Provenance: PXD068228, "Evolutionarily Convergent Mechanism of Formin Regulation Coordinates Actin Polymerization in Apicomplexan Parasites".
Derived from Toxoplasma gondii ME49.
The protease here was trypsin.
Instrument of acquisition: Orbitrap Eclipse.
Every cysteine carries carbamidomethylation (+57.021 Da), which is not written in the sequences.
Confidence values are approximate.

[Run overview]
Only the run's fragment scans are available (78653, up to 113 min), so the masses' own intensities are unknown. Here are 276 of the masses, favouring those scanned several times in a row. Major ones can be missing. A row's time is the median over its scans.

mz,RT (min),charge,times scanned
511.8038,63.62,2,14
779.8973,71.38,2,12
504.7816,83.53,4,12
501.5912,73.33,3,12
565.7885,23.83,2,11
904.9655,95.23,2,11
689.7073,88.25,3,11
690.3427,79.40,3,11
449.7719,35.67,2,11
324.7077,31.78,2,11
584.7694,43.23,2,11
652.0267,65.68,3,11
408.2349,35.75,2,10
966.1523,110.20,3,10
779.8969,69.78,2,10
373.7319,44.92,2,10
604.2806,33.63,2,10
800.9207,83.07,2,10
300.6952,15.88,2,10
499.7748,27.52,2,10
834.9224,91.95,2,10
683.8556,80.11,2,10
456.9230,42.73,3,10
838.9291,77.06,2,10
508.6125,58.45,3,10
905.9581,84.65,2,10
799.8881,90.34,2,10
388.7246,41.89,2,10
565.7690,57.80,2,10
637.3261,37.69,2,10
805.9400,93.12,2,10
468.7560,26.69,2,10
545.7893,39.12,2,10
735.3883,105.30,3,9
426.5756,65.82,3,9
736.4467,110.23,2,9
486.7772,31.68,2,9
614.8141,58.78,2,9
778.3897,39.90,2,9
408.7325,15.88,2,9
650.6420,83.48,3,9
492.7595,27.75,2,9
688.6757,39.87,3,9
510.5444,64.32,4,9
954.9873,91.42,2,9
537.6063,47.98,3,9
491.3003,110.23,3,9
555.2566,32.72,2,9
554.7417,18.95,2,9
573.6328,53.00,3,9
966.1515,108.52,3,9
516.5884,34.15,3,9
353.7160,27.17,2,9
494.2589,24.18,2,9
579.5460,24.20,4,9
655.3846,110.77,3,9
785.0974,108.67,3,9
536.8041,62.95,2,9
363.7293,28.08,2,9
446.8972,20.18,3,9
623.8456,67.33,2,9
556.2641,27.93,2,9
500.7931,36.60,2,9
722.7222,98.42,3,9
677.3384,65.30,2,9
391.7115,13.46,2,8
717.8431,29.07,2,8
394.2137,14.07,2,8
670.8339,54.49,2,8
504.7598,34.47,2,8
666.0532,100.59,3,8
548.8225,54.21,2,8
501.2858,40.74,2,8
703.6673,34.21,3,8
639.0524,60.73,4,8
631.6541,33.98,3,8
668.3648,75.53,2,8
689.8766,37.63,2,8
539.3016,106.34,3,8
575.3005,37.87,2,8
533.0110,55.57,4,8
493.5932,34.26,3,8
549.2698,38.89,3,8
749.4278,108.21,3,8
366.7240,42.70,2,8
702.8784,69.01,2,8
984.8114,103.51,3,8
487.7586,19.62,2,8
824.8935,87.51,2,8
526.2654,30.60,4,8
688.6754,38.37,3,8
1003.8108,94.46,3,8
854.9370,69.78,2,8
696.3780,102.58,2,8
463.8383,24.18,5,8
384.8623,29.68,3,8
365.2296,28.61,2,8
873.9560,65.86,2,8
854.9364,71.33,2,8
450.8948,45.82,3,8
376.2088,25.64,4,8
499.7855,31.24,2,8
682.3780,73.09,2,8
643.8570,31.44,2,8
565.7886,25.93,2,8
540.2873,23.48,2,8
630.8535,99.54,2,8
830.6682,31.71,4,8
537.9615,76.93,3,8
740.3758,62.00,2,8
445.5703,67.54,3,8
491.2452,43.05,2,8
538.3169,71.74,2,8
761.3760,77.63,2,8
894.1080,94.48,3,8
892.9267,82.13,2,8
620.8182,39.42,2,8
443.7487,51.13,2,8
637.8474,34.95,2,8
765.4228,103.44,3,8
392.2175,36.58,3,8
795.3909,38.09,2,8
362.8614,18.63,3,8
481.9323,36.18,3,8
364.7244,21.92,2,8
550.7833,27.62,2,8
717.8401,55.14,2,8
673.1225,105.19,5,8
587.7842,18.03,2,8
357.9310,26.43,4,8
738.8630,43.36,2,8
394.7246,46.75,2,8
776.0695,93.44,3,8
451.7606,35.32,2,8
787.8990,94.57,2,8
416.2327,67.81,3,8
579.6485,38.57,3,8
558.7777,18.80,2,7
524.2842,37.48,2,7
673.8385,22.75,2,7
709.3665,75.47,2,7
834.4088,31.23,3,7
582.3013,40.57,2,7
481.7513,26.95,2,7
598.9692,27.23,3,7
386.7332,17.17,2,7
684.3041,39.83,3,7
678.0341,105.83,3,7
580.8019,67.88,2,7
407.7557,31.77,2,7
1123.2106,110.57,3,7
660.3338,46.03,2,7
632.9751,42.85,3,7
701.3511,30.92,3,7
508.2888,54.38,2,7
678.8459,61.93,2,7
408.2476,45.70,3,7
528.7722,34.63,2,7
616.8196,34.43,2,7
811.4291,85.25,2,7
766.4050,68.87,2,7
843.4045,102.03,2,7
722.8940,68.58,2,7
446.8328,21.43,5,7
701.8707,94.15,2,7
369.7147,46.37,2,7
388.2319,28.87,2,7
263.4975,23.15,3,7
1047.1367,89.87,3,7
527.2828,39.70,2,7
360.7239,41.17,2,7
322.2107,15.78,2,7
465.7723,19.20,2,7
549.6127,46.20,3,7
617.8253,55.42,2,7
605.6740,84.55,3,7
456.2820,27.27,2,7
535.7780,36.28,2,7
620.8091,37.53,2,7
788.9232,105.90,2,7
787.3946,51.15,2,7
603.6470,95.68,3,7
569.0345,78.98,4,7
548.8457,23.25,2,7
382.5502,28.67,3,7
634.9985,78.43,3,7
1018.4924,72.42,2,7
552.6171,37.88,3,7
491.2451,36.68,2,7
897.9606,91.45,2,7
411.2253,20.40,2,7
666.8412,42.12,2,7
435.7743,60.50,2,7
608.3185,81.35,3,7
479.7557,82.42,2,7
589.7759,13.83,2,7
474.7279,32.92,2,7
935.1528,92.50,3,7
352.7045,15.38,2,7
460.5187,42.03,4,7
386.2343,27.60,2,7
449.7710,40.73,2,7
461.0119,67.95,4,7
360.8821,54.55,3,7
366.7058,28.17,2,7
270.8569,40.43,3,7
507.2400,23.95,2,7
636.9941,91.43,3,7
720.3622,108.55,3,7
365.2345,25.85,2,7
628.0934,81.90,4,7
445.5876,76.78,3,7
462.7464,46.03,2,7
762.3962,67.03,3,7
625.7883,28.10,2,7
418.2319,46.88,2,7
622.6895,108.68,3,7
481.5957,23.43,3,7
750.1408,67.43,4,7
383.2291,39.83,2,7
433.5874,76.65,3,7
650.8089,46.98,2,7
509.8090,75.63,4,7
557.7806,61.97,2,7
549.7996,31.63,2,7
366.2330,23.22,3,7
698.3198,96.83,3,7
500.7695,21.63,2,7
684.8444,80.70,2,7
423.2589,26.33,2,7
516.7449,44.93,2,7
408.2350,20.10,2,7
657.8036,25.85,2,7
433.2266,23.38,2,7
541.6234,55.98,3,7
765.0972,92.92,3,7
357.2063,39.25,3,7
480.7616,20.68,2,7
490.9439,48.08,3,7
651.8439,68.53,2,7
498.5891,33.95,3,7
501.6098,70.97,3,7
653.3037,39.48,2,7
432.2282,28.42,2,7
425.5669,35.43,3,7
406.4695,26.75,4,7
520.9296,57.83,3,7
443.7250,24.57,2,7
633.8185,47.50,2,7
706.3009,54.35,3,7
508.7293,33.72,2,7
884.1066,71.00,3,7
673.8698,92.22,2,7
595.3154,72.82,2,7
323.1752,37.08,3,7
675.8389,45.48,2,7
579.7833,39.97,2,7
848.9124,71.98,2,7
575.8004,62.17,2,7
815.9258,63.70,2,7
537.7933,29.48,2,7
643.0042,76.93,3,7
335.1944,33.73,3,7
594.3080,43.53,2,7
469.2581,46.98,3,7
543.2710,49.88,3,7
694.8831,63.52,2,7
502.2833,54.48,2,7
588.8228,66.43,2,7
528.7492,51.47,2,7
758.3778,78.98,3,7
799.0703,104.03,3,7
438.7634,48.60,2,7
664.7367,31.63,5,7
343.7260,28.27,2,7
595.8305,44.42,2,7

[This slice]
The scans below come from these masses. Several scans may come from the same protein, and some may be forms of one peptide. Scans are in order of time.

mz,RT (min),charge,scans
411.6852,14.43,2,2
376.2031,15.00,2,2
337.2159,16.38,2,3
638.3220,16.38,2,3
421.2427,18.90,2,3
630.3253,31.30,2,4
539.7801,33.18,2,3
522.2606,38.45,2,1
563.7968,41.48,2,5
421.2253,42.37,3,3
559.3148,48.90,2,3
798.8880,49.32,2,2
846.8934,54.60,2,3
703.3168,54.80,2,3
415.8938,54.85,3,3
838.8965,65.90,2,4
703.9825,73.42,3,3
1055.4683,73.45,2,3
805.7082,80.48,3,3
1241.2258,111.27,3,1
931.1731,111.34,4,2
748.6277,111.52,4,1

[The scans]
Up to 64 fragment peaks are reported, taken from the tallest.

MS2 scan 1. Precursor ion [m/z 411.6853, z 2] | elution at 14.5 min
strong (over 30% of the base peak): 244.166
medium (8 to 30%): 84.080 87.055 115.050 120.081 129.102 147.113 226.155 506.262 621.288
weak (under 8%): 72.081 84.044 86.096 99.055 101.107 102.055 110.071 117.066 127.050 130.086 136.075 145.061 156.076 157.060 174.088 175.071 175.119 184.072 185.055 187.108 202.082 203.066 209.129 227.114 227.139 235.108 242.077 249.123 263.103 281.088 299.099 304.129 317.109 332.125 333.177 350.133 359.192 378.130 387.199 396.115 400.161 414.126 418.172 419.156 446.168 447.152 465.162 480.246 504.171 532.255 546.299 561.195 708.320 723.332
Call: GGSDFDPK, near certain
Fragment annotation:
84.080,K-NH3 immonium
87.055,a2
101.107,K immonium
115.050,b2
117.066,int. GS-CO
120.081,F immonium
127.050,int. GS-H2O
129.102,y1-H2O
130.086,y1-NH3
145.061,int. GS
147.113,y1
174.088,a3
175.071,int. SD-CO
184.072,b3-H2O
185.055,int. SD-H2O
202.082,b3
203.066,int. SD
226.155,y2-H2O
227.139,y2-NH3
235.108,int. DF-CO
244.166,y2
263.103,int. DF
299.099,b4-H2O
317.109,b4
332.125,int. SDF-H2O
350.133,int. SDF
359.192,y3
378.130,int. DFD
446.168,b5-H2O
465.162,int. SDFD
506.262,y4
561.195,b6-H2O
621.288,y5
708.320,y6

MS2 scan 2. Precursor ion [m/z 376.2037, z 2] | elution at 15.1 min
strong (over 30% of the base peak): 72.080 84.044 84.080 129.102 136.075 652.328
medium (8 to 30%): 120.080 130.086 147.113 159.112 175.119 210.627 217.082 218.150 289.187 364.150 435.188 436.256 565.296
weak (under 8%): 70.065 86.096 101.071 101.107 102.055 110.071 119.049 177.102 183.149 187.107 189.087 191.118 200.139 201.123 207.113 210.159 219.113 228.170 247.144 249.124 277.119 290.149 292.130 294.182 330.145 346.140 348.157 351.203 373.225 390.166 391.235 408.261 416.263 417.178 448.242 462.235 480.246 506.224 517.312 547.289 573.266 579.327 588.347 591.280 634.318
Call: VSEFAAK, near certain
Fragment annotation:
72.080,V immonium
84.044,E-H2O immonium
84.080,K-NH3 immonium
101.107,K immonium
102.055,E immonium
120.080,F immonium
129.102,y1-H2O
130.086,y1-NH3
147.113,y1
159.112,a2
187.107,b2
189.087,int. SE-CO
191.118,int. FA-CO
200.139,y2-H2O
201.123,y2-NH3
217.082,int. SE
218.150,y2
219.113,int. FA
249.124,int. EF-CO
277.119,int. EF
289.187,y3
290.149,int. FAA
330.145,int. EFA-H2O
346.140,int. SEF-H2O
348.157,int. EFA
364.150,int. SEF
435.188,int. SEFA
436.256,y4
547.289,y5-H2O
565.296,y5
634.318,y6-H2O
652.328,y6

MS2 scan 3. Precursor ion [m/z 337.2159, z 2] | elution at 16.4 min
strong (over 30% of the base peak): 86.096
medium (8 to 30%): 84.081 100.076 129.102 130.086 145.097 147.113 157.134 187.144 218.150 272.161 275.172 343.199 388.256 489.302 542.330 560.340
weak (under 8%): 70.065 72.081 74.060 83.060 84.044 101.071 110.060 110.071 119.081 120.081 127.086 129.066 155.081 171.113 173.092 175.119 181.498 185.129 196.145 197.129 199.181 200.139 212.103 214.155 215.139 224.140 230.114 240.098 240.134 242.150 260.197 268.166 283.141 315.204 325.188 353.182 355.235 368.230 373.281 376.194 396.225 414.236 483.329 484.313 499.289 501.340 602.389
Call: LATLGAK, very likely
Fragment annotation:
74.060,T immonium
84.081,K-NH3 immonium
86.096,L/I immonium
101.071,int. GA-CO
129.066,int. GA
129.102,y1-H2O
130.086,y1-NH3
145.097,int. AT-CO
147.113,y1
155.081,int. AT-H2O
157.134,a2
171.113,int. LG
173.092,int. AT
185.129,b2
187.144,int. TL-CO
197.129,int. TL-H2O
200.139,y2-H2O
215.139,int. TL
218.150,y2
242.150,int. LGA
268.166,b3-H2O
272.161,y6-NH3++
275.172,y3
343.199,int. ATLG
388.256,y4
489.302,y5
542.330,y6-H2O
560.340,y6

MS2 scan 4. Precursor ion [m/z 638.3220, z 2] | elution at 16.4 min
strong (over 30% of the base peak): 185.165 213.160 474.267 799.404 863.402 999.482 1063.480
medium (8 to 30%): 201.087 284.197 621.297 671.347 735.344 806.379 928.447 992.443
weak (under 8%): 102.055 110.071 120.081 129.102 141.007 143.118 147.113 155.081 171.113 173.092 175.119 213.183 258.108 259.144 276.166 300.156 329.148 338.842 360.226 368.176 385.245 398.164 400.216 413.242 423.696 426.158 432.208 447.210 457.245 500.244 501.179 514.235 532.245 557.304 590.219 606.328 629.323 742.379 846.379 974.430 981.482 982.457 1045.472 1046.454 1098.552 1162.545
Call: IVAEGANM(ox)PTTR, near certain
Fragment annotation:
102.055,E immonium
143.118,int. VA-CO
171.113,int. VA
173.092,int. AE-CO
175.119,y1
185.165,a2
201.087,int. AE
213.160,b2
258.108,int. AEG
259.144,y2-NH3
276.166,y2
284.197,b3
300.156,int. VAE
329.148,int. AEGA
368.176,y6++
385.245,a4
413.242,b4
423.696,y8-NH3++
432.208,y8++
457.245,y4-NH3
474.267,y4
500.244,y10-CH4SO++
532.245,y10++
557.304,y5-CH4SO
621.297,y5
629.323,prec-H2O++
671.347,y6-CH4SO
735.344,y6
742.379,y7-CH4SO
799.404,y8-CH4SO
806.379,y7
846.379,y8-NH3
863.402,y8
928.447,y9-CH4SO
974.430,y9-H2O
982.457,b10-H2O
992.443,y9
999.482,y10-CH4SO
1045.472,y10-H2O
1046.454,y10-NH3
1063.480,y10
1098.552,y11-CH4SO
1162.545,y11

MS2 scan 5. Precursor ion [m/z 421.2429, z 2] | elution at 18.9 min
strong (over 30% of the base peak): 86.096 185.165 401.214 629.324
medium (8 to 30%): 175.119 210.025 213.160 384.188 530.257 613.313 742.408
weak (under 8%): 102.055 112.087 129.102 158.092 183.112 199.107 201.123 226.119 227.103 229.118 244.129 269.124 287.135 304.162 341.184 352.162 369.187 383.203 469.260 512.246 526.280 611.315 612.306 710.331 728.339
Call: VIVEPER, near certain
Fragment annotation:
86.096,L/I immonium
102.055,E immonium
112.087,R-NH3 immonium
158.092,y1-NH3
175.119,y1
185.165,a2
199.107,int. EP-CO
201.123,int. VE-CO
213.160,b2
227.103,int. EP
229.118,int. VE
287.135,y2-NH3
304.162,y2
383.203,y3-H2O
384.188,y3-NH3
401.214,y3
512.246,y4-H2O
530.257,y4
611.315,y5-H2O
629.324,y5
742.408,y6

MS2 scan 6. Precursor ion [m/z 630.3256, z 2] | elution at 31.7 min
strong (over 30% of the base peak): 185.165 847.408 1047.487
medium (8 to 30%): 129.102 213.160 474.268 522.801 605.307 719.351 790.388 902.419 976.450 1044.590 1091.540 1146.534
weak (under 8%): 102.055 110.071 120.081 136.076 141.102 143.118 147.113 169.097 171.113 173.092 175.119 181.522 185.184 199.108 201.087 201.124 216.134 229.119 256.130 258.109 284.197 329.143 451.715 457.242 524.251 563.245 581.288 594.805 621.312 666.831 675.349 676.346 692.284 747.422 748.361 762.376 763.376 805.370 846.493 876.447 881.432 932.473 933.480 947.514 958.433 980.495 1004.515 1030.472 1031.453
Against scan 4, the neutral mass is about 15.99 Da lighter. Recurring here: that scan's b2, b3, y1 and y4. Shifted by that mass: that scan's y5 to 605.307, y6 to 719.351, y7 to 790.388, y8 to 847.408, y9 to 976.450.
Call: IVAEGANMPTTR, near certain
Fragment annotation:
102.055,E immonium
143.118,int. VA-CO
171.113,int. VA
173.092,int. AE-CO
175.119,y1
185.165,a2
199.108,int. PT
201.087,int. AE
213.160,b2
258.109,int. AEG
284.197,b3
329.143,int. AEGA
457.242,y4-NH3
474.268,y4
524.251,y10++
605.307,y5
719.351,y6
790.388,y7
847.408,y8
958.433,y9-H2O
976.450,y9
1030.472,y10-NH3
1047.487,y10

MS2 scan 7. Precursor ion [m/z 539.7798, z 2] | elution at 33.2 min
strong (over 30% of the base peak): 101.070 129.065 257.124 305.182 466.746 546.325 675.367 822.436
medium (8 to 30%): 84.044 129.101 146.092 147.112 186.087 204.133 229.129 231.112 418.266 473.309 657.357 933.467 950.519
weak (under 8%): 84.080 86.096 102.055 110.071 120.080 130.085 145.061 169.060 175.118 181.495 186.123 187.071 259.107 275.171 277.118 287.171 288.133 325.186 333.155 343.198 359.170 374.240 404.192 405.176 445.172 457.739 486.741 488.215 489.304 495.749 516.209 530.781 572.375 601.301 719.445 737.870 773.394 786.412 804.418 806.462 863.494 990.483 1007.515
Call: AGQFEGALTGK, near certain
Fragment annotation:
84.044,E-H2O immonium
84.080,K-NH3 immonium
86.096,L/I immonium
101.070,a2
102.055,E immonium
120.080,F immonium
129.065,b2
129.101,y1-H2O
130.085,y1-NH3
147.112,y1
169.060,int. EG-H2O
186.087,int. GQ
186.123,y2-H2O
187.071,int. EG
204.133,y2
229.129,a3
257.124,b3
259.107,int. FE-H2O
277.118,int. FE
287.171,y3-H2O
305.182,y3
333.155,int. GQF
343.198,int. GALT
404.192,b4
405.176,int. QFE
418.266,y4
466.746,y9-H2O++
489.304,y5
495.749,y10-NH3++
516.209,b5-NH3
546.325,y6
657.357,y7-H2O
675.367,y7
804.418,y8-H2O
822.436,y8
933.467,y9-NH3
990.483,y10-NH3
1007.515,y10

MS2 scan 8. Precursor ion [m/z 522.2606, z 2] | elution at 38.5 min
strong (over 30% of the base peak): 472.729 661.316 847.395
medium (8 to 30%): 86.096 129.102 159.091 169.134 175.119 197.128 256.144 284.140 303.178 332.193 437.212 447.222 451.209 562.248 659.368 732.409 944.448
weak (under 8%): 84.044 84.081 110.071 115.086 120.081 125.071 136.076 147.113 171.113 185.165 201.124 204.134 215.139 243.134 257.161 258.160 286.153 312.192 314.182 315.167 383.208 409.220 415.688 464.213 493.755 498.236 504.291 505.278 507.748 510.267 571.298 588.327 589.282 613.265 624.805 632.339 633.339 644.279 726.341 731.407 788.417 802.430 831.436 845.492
Call: VPWVDDQGK, near certain
Fragment annotation:
84.044,Q-NH3 immonium
84.081,K-NH3 immonium
129.102,y1-H2O
147.113,y1
159.091,W immonium
169.134,a2
197.128,b2
204.134,y2
256.144,int. PW-CO
258.160,int. WV-CO
284.140,int. PW
286.153,int. WV
314.182,y3-H2O
315.167,y3-NH3
332.193,y3
383.208,b3
415.688,y7-NH3++
447.222,y4
464.213,y8-NH3++
472.729,y8++
498.236,int. PWVD
562.248,y5
613.265,int. PWVDD
661.316,y6
847.395,y7
944.448,y8

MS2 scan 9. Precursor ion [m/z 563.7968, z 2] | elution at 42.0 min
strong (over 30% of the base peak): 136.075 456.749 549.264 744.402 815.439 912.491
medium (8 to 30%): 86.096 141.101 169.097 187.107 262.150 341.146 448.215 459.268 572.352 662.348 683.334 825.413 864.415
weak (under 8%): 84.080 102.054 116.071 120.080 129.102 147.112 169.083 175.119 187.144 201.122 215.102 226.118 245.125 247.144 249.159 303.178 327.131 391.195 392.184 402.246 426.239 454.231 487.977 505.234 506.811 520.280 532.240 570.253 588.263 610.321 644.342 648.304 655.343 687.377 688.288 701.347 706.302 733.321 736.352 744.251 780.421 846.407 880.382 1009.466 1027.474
Call: DVPAGDIGVGAR, near certain
Fragment annotation:
86.096,L/I immonium
141.101,int. PA-CO
169.097,int. PA
175.119,y1
187.107,a2
215.102,b2
226.118,int. PAG
303.178,y3
341.146,int. PAGD
402.246,y4
454.231,int. PAGDI
456.749,y10++
459.268,y5
572.352,y6
687.377,y7
744.402,y8
815.439,y9
912.491,y10
Probably mixed in: ESQKDIYYITGESR/3 at m/z 563.61, with y2 262.150, y3 391.195, y4 448.215, y5 549.264, b5 588.263, y6 662.348, b6 701.347, y7 825.413, b7 864.415, b8 1027.474

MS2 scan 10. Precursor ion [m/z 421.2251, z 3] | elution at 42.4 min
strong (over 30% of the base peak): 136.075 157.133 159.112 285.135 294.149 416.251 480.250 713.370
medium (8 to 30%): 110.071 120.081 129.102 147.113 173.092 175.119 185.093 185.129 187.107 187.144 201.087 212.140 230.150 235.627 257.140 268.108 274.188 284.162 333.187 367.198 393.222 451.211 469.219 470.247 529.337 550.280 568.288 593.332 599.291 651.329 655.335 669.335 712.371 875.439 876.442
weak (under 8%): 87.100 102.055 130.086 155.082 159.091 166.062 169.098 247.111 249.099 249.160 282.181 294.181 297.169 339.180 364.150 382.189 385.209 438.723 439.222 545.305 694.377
Call: FHPSVTLSVM(ox)K, near certain
Fragment annotation:
110.071,H immonium
120.081,F immonium
129.102,y1-H2O
130.086,y1-NH3
147.113,y1
230.150,y2-CH4SO
257.140,a2
284.162,int. PSV
285.135,b2
294.149,y2
297.169,y5++
339.180,y6-NH3++
382.189,b3
393.222,y3
416.251,y4-CH4SO
451.211,b4-H2O
469.219,b4
480.250,y4
529.337,y5-CH4SO
550.280,b5-H2O
568.288,b5
593.332,y5
651.329,b6-H2O
669.335,b6
694.377,y6
Probably mixed in: ALAEYLEHASR/3 at m/z 420.55, with y1 175.119, b2 185.129, y3 333.187, b4 385.209, y4 470.247, y5 599.291, y6 712.371, y7 875.439

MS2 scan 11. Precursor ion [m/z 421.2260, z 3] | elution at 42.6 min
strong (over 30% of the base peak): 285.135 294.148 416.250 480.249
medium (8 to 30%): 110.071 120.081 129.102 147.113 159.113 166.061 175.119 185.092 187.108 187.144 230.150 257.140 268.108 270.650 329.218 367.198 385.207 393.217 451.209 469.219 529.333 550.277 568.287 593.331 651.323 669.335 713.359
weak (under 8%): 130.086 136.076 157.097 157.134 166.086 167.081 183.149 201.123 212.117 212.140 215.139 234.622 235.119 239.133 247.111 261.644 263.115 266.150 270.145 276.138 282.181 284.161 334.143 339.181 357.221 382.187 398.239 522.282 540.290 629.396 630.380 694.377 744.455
The same precursor as scan 10 and at about the same time. The peaks in common include that scan's b5, b6, y1, y2, y3, y4, y5 and y6.
Call: FHPSVTLSVM(ox)K, near certain
Fragment annotation:
110.071,H immonium
120.081,F immonium
129.102,y1-H2O
130.086,y1-NH3
147.113,y1
157.097,int. PS-CO
159.113,int. SV-CO
167.081,int. PS-H2O
185.092,int. PS
187.108,int. SV
187.144,int. TL-CO
201.123,int. VT
215.139,int. TL
230.150,y2-CH4SO
235.119,int. HP
247.111,int. VM(ox)
257.140,a2
266.150,int. PSV-H2O
276.138,y2-H2O
284.161,int. PSV
285.135,b2
294.148,y2
329.218,y3-CH4SO
334.143,int. SVM(ox)
339.181,y6-NH3++
382.187,b3
385.207,int. PSVT
393.217,y3
416.250,y4-CH4SO
451.209,b4-H2O
469.219,b4
480.249,y4
529.333,y5-CH4SO
540.290,a5
550.277,b5-H2O
568.287,b5
593.331,y5
630.380,y6-CH4SO
651.323,b6-H2O
669.335,b6
694.377,y6

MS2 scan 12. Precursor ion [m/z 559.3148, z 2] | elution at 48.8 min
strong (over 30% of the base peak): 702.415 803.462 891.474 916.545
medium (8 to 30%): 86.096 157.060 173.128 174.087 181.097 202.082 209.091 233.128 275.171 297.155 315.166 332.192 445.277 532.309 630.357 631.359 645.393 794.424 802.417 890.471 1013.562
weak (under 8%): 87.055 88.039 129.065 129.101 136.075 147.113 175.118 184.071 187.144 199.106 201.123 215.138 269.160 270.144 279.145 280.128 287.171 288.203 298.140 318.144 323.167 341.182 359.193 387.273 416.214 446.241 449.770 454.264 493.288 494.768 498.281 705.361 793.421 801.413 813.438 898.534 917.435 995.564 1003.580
Call: NSLTGLSIGGAK, near certain
Fragment annotation:
86.096,L/I immonium
87.055,a1
129.065,int. GA
129.101,y1-H2O
147.113,y1
174.087,a2
184.071,b2-H2O
187.144,int. LT-CO
201.123,y2-NH3
202.082,b2
215.138,int. LT
275.171,y3
287.171,a3
297.155,b3-H2O
298.140,b3-NH3
315.166,b3
332.192,y4
359.193,int. SLTG
416.214,b4
445.277,y5
449.770,y10-H2O++
493.288,y11-H2O++
532.309,y6
645.393,y7
702.415,y8
803.462,y9
898.534,y10-H2O
916.545,y10
1003.580,y11

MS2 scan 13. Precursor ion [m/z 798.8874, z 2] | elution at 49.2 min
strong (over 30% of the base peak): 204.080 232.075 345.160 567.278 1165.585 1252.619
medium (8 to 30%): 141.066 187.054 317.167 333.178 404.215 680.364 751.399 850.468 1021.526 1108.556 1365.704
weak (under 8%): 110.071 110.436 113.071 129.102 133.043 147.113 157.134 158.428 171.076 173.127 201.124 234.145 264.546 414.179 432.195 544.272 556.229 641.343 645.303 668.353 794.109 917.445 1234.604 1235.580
Call: CAISGSGNVALYAGEK, near certain
Fragment annotation:
129.102,y1-H2O
133.043,a1
147.113,y1
173.127,int. IS-CO
201.124,int. IS
204.080,a2
232.075,b2
317.167,a3
333.178,y3
345.160,b3
404.215,y4
414.179,b4-H2O
432.195,b4
567.278,y5
680.364,y6
751.399,y7
850.468,y8
1021.526,y10
1108.556,y11
1165.585,y12
1234.604,y13-H2O
1252.619,y13
1365.704,y14

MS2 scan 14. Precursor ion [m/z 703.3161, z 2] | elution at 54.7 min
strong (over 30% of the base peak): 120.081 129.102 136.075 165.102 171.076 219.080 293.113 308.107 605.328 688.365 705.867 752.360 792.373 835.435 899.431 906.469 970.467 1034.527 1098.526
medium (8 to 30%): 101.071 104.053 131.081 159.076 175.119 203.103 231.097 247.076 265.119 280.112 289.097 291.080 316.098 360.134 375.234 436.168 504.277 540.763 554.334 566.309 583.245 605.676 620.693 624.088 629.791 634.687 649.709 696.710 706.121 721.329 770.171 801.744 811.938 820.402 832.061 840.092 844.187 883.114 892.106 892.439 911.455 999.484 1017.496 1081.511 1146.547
Call: FCQAFM(ox)TELSR, near certain
Fragment annotation:
101.071,Q immonium
104.053,M immonium
120.081,F immonium
175.119,y1
280.112,a2
308.107,b2
360.134,int. CQA
375.234,y3
436.168,b3
504.277,y4
540.763,y9-H2O++
605.328,y5
629.791,y10++
688.365,y6-CH4SO
752.360,y6
835.435,y7-CH4SO
899.431,y7
906.469,y8-CH4SO
970.467,y8
1034.527,y9-CH4SO
1081.511,y9-NH3
1098.526,y9

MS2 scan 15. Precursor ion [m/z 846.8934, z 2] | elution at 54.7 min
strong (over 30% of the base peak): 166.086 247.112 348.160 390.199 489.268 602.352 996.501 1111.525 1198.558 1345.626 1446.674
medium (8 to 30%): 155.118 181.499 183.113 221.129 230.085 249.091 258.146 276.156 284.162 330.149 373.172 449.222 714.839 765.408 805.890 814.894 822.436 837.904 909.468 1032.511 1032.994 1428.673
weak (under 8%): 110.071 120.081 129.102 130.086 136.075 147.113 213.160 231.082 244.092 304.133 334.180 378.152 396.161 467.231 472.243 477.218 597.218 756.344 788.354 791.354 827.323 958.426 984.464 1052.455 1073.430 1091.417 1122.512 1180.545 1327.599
Call: VM(ox)TFSDSSGYIVNEK, near certain
Fragment annotation:
120.081,F immonium
129.102,y1-H2O
130.086,y1-NH3
136.075,Y immonium
147.113,y1
183.113,b2-CH4SO
213.160,int. IV
231.082,int. M(ox)T-H2O
244.092,int. NE
247.112,b2
249.091,int. M(ox)T
258.146,y2-H2O
276.156,y2
284.162,b3-CH4SO
330.149,b3-H2O
348.160,b3
373.172,y3-NH3
390.199,y3
396.161,int. M(ox)TF
472.243,y4-NH3
477.218,b4-H2O
489.268,y4
602.352,y5
714.839,y13-H2O++
765.408,y6
788.354,y14-H2O++
814.894,prec-CH4SO++
822.436,y7
909.468,y8
996.501,y9
1073.430,b10-H2O
1111.525,y10
1180.545,y11-H2O
1198.558,y11
1345.626,y12
1428.673,y13-H2O
1446.674,y13

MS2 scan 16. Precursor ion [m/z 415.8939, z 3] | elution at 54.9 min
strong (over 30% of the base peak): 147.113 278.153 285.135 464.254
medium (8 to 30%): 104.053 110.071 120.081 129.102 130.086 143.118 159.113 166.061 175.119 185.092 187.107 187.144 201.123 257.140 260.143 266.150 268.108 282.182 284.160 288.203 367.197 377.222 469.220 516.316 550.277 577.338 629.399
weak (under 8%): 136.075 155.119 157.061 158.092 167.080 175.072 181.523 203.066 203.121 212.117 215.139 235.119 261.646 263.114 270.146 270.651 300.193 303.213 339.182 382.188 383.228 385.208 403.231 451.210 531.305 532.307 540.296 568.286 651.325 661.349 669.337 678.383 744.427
Against scan 10, the neutral mass is about 15.99 Da lighter. Shared peaks include that scan's b2, b3, b4, b5, b6 and y1. Shifted by that mass: that scan's y2 to 278.153, y3 to 377.222, y4 to 464.254, y5 to 577.338, y6 to 678.383.
Call: FHPSVTLSVMK, near certain
Fragment annotation:
104.053,M immonium
110.071,H immonium
120.081,F immonium
129.102,y1-H2O
130.086,y1-NH3
147.113,y1
159.113,int. SV-CO
167.080,int. PS-H2O
185.092,int. PS
187.107,int. SV
187.144,int. TL-CO
201.123,int. VT
215.139,int. TL
235.119,int. HP
257.140,a2
260.143,y2-H2O
266.150,int. PSV-H2O
278.153,y2
282.182,int. LSV-H2O
284.160,int. PSV
285.135,b2
300.193,int. LSV
377.222,y3
382.188,b3
385.208,int. PSVT
451.210,b4-H2O
464.254,y4
469.220,b4
540.296,a5
568.286,b5
577.338,y5
651.325,b6-H2O
669.337,b6
678.383,y6

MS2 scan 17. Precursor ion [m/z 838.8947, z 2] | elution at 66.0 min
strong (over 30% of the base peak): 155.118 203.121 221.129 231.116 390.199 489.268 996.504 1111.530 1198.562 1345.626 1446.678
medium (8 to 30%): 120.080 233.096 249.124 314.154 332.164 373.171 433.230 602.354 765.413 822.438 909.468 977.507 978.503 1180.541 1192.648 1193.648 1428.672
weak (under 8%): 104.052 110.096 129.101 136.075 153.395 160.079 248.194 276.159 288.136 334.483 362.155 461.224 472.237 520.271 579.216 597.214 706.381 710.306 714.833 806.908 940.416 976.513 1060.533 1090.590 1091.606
Against scan 15, the neutral mass is about 16.00 Da lighter. The peaks in common include scan 15's y6, y7, y8, y9, y10, y11, y12 and y13. Moved by the same mass: scan 15's b2 to 231.116, b3 to 332.164.
Call: VMTFSDSSGYIVNEK, near certain
Fragment annotation:
104.052,M immonium
120.080,F immonium
129.101,y1-H2O
136.075,Y immonium
203.121,a2
221.129,int. TF-CO
231.116,b2
233.096,int. MT
249.124,int. TF
276.159,y2
314.154,b3-H2O
332.164,b3
373.171,y3-NH3
390.199,y3
461.224,b4-H2O
472.237,y4-NH3
489.268,y4
602.354,y5
714.833,y13-H2O++
765.413,y6
822.438,y7
909.468,y8
996.504,y9
1111.530,y10
1180.541,y11-H2O
1198.562,y11
1345.626,y12
1428.672,y13-H2O
1446.678,y13

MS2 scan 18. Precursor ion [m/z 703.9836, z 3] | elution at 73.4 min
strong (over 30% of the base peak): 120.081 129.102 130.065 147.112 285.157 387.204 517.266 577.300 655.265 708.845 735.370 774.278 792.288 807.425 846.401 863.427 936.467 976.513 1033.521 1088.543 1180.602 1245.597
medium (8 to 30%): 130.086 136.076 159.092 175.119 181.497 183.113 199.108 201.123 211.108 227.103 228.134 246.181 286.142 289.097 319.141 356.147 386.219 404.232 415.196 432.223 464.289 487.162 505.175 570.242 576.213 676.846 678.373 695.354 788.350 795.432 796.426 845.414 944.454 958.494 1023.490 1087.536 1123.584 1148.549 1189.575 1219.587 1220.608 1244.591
Call: CQSEASEVADPEEVDAFVK, near certain
Fragment annotation:
120.081,F immonium
129.102,y1-H2O
130.086,y1-NH3
147.112,y1
246.181,y2
286.142,int. VAD
289.097,b2
356.147,int. PEE
464.289,y4
487.162,b4-H2O
505.175,b4
517.266,y9++
570.242,int. PEEVD
576.213,b5
678.373,y6
774.278,b7-H2O
792.288,b7
807.425,y7
936.467,y8
1033.521,y9
1148.549,y10
1219.587,y11
Probably mixed in: LNGFIQGTPFADK/2 at m/z 704.37, with b2 228.134, b3 285.157, b4 432.223, y5 577.300, y7 735.370, y8 863.427, y9 976.513, y10 1123.584, y11 1180.602

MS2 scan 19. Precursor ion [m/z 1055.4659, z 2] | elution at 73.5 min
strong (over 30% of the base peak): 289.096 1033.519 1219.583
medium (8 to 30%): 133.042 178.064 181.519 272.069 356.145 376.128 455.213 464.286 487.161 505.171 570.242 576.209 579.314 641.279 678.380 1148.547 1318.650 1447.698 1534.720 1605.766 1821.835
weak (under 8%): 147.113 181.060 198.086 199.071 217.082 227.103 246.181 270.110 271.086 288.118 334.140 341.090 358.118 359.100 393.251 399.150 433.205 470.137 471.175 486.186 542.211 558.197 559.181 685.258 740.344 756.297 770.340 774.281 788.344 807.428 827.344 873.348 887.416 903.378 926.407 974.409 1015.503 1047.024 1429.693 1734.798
The same neutral mass as scan 18, in a different charge state and at about the same time. Recurring here: scan 18's y1, y2, y4, y6, y7, y9, y10 and y11.
Call: CQSEASEVADPEEVDAFVK, near certain
Fragment annotation:
133.042,a1
147.113,y1
199.071,int. SE-H2O
217.082,int. SE
227.103,int. PE
246.181,y2
270.110,int. SEA-H2O
271.086,b2-H2O
272.069,b2-NH3
288.118,int. SEA
289.096,b2
334.140,int. DAF
356.145,int. PEE
358.118,b3-H2O
359.100,b3-NH3
376.128,b3
393.251,y3
433.205,int. VDAF
455.213,int. PEEV
464.286,y4
471.175,int. DPEE
487.161,b4-H2O
505.171,b4
558.197,b5-H2O
559.181,b5-NH3
570.242,int. PEEVD
576.209,b5
579.314,y5
641.279,int. PEEVDA
678.380,y6
807.428,y7
873.348,b8-H2O
1015.503,y9-H2O
1033.519,y9
1148.547,y10
1219.583,y11
1318.650,y12
1429.693,y13-H2O
1447.698,y13
1534.720,y14
1605.766,y15
1734.798,y16
1821.835,y17

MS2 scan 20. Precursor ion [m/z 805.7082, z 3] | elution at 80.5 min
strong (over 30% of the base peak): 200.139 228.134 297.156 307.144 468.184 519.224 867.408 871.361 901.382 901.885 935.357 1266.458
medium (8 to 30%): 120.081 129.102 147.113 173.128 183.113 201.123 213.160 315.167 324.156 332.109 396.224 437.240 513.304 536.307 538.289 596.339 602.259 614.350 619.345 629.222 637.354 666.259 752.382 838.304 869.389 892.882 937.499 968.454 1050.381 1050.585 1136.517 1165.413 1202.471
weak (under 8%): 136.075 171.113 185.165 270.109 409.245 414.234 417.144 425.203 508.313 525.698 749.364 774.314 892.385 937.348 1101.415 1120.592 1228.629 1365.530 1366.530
Call: NLSVVTPPELVTDDPGDM(ox)PDCK, near certain
Fragment annotation:
129.102,y1-H2O
147.113,y1
173.128,int. LS-CO
183.113,int. LS-H2O
185.165,int. LV-CO
200.139,a2
201.123,int. LS
213.160,int. LV
228.134,b2
270.109,int. DPG
297.156,b3-H2O
307.144,y2
315.167,b3
324.156,int. PPE
332.109,int. TDD
396.224,b4-H2O
414.234,b4
417.144,int. PGDM(ox)
425.203,int. TPPE
437.240,int. PPEL
468.184,y8++
513.304,b5
519.224,y4
525.698,y9++
536.307,int. PPELV
596.339,b6-H2O
602.259,y5-CH4SO
614.350,b6
629.222,int. PGDM(ox)PD
637.354,int. PPELVT
666.259,y5
774.314,y7-CH4SO
838.304,y7
869.389,y16-CH4SO++
871.361,y8-CH4SO
892.385,y16-H2O++
892.882,y16-H2O++ 13C
901.382,y16++
901.885,y16++ 13C
935.357,y8
937.499,b9
1050.381,y9
1050.585,b10
1101.415,y10-CH4SO
1165.413,y10
1202.471,y11-CH4SO
1266.458,y11
1365.530,y12
1366.530,y12 13C

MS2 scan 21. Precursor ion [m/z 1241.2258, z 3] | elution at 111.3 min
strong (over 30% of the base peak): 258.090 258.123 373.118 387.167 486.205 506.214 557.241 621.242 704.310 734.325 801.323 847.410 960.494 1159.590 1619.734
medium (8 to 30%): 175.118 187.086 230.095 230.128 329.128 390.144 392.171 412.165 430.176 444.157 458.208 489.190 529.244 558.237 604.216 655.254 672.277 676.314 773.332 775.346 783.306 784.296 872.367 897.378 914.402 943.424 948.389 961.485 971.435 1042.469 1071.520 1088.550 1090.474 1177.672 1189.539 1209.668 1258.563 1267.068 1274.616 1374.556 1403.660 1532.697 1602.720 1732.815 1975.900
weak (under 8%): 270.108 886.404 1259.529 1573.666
Call: AWEVPCDIAFPCATQNEISEEDAQLLIDNGCR, near certain
Fragment annotation:
175.118,y1
230.095,int. PC-CO
230.128,a2
258.090,int. PC
258.123,b2
329.128,int. PCA
373.118,int. PCD
387.167,b3
392.171,y3
430.176,int. PCAT
486.205,int. EVPC
489.190,y4-NH3
506.214,y4
557.241,int. PCDIA
558.237,int. PCATQ
604.216,y5-NH3
621.242,y5
672.277,int. PCATQN
704.310,int. PCDIAF
734.325,y6
847.410,y7
960.494,y8
971.435,b8
1042.469,b9
1071.520,y9-NH3
1088.550,y9
1159.590,y10
1189.539,b10
1258.563,y22-NH3++
1267.068,y22++
1274.616,y11
1403.660,y12
1532.697,y13
1602.720,y14-NH3
1619.734,y14
1732.815,y15
1975.900,y17

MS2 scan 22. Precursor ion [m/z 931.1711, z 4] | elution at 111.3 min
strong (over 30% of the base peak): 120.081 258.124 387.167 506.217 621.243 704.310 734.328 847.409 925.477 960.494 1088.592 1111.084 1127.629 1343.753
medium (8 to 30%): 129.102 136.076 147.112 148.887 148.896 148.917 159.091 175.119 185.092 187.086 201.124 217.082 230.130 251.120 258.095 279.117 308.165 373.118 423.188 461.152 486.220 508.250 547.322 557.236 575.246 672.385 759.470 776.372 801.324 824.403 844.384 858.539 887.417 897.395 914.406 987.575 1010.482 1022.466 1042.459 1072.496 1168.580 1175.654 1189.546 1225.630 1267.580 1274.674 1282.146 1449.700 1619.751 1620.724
Same neutral mass as scan 21, in a different charge state and at about the same time. Shared peaks include scan 21's b10, y1, y4, y5, y6, y7, y8 and y14.
Call: AWEVPCDIAFPCATQNEISEEDAQLLIDNGCR, very likely
Fragment annotation:
120.081,F immonium
159.091,W immonium
175.119,y1
230.130,a2
258.124,b2
373.118,int. PCD
387.167,b3
461.152,int. SEED
506.217,y4
557.236,int. PCDIA
621.243,y5
704.310,int. PCDIAF
734.328,y6
847.409,y7
960.494,y8
1042.459,b9
1189.546,b10
1619.751,y14
Probably mixed in: FMVPSDVVM(ox)LEGQPASTEVVIGLTTR/3 at m/z 931.48, with b2 279.117, y5 547.322, y7 759.470, b7 776.372, y8 858.539, b9 1022.466, y13 1343.753

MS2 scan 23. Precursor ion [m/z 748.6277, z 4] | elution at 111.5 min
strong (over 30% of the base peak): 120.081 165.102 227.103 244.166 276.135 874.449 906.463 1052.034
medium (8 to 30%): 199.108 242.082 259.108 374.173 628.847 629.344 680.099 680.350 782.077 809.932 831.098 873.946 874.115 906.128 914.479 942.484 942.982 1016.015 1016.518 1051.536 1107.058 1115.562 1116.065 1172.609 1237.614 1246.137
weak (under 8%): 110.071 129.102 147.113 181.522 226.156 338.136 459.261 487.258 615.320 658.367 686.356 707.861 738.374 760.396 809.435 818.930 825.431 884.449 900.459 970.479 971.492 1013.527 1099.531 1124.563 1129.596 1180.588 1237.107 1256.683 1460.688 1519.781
Call: FQPEFLQAFHEVFDSVRPVLCSNPK, near certain
Fragment annotation:
110.071,H immonium
120.081,F immonium
129.102,y1-H2O
147.113,y1
226.156,y2-H2O
244.166,y2
259.108,b2-NH3
276.135,b2
374.173,int. PEF
487.258,int. PEFL
615.320,int. PEFLQ
628.847,y11++
629.344,y11++ 13C
686.356,y12++
809.435,y14++
873.946,y15++
906.128,y23+++
914.479,y8
942.484,y16++
942.982,y16++ 13C
1016.015,y17++
1016.518,y17++ 13C
1051.536,y18++
1052.034,y18++ 13C
1107.058,y19-NH3++
1115.562,y19++
1256.683,y11

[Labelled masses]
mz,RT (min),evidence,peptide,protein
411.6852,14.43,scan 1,GGSDFDPK,glutamate dehydrogenase (NADP(+)) (A0A125YZM4)
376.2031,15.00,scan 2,VSEFAAK,glutamate dehydrogenase (NADP(+)) (A0A125YZM4)
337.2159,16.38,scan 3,LATLGAK,glutamate dehydrogenase (NADP(+)) (A0A125YZM4)
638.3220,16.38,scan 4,IVAEGANM(ox)PTTR,glutamate dehydrogenase (NADP(+)) (A0A125YZM4)
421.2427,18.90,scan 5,VIVEPER,glutamate dehydrogenase (NADP(+)) (A0A125YZM4)
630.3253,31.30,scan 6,IVAEGANMPTTR,glutamate dehydrogenase (NADP(+)) (A0A125YZM4)
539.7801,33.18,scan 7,AGQFEGALTGK,glutamate dehydrogenase (NADP(+)) (A0A125YZM4)
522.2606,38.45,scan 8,VPWVDDQGK,glutamate dehydrogenase (NADP(+)) (A0A125YZM4)
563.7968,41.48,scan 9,DVPAGDIGVGAR,glutamate dehydrogenase (NADP(+)) (A0A125YZM4)
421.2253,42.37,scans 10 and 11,FHPSVTLSVM(ox)K,glutamate dehydrogenase (NADP(+)) (A0A125YZM4)
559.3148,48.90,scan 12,NSLTGLSIGGAK,glutamate dehydrogenase (NADP(+)) (A0A125YZM4)
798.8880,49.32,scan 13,CAISGSGNVALYAGEK,glutamate dehydrogenase (NADP(+)) (A0A125YZM4)
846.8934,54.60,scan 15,VM(ox)TFSDSSGYIVNEK,glutamate dehydrogenase (NADP(+)) (A0A125YZM4)
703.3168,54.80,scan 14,FCQAFM(ox)TELSR,glutamate dehydrogenase (NADP(+)) (A0A125YZM4)
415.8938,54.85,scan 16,FHPSVTLSVMK,glutamate dehydrogenase (NADP(+)) (A0A125YZM4)
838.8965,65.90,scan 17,VMTFSDSSGYIVNEK,glutamate dehydrogenase (NADP(+)) (A0A125YZM4)
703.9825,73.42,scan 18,CQSEASEVADPEEVDAFVK,glutamate dehydrogenase (NADP(+)) (A0A125YZM4)
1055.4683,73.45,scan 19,CQSEASEVADPEEVDAFVK,glutamate dehydrogenase (NADP(+)) (A0A125YZM4)
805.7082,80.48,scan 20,NLSVVTPPELVTDDPGDM(ox)PDCK,glutamate dehydrogenase (NADP(+)) (A0A125YZM4)
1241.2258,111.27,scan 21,AWEVPCDIAFPCATQNEISEEDAQLLIDNGCR,glutamate dehydrogenase (NADP(+)) (A0A125YZM4)
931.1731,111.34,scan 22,AWEVPCDIAFPCATQNEISEEDAQLLIDNGCR,glutamate dehydrogenase (NADP(+)) (A0A125YZM4)
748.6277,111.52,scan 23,FQPEFLQAFHEVFDSVRPVLCSNPK,glutamate dehydrogenase (NADP(+)) (A0A125YZM4)

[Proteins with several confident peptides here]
- Scans 1, 2, 3, 4, 5, 6, 7, 8, 9, 10, 11, 12, 13, 14, 15, 16, 17, 18, 19, 20, 21, 22 and 23: 17 peptides of glutamate dehydrogenase (NADP(+)) (TGME49_293180, A0A125YZM4). These scans cover residues 95-116, 121-139, 147-171, 178-184, 190-198, 222-232, 242-261, 271-281, 288-299, 313-323, 362-399, 421-427 and 439-482 of its 578 residues.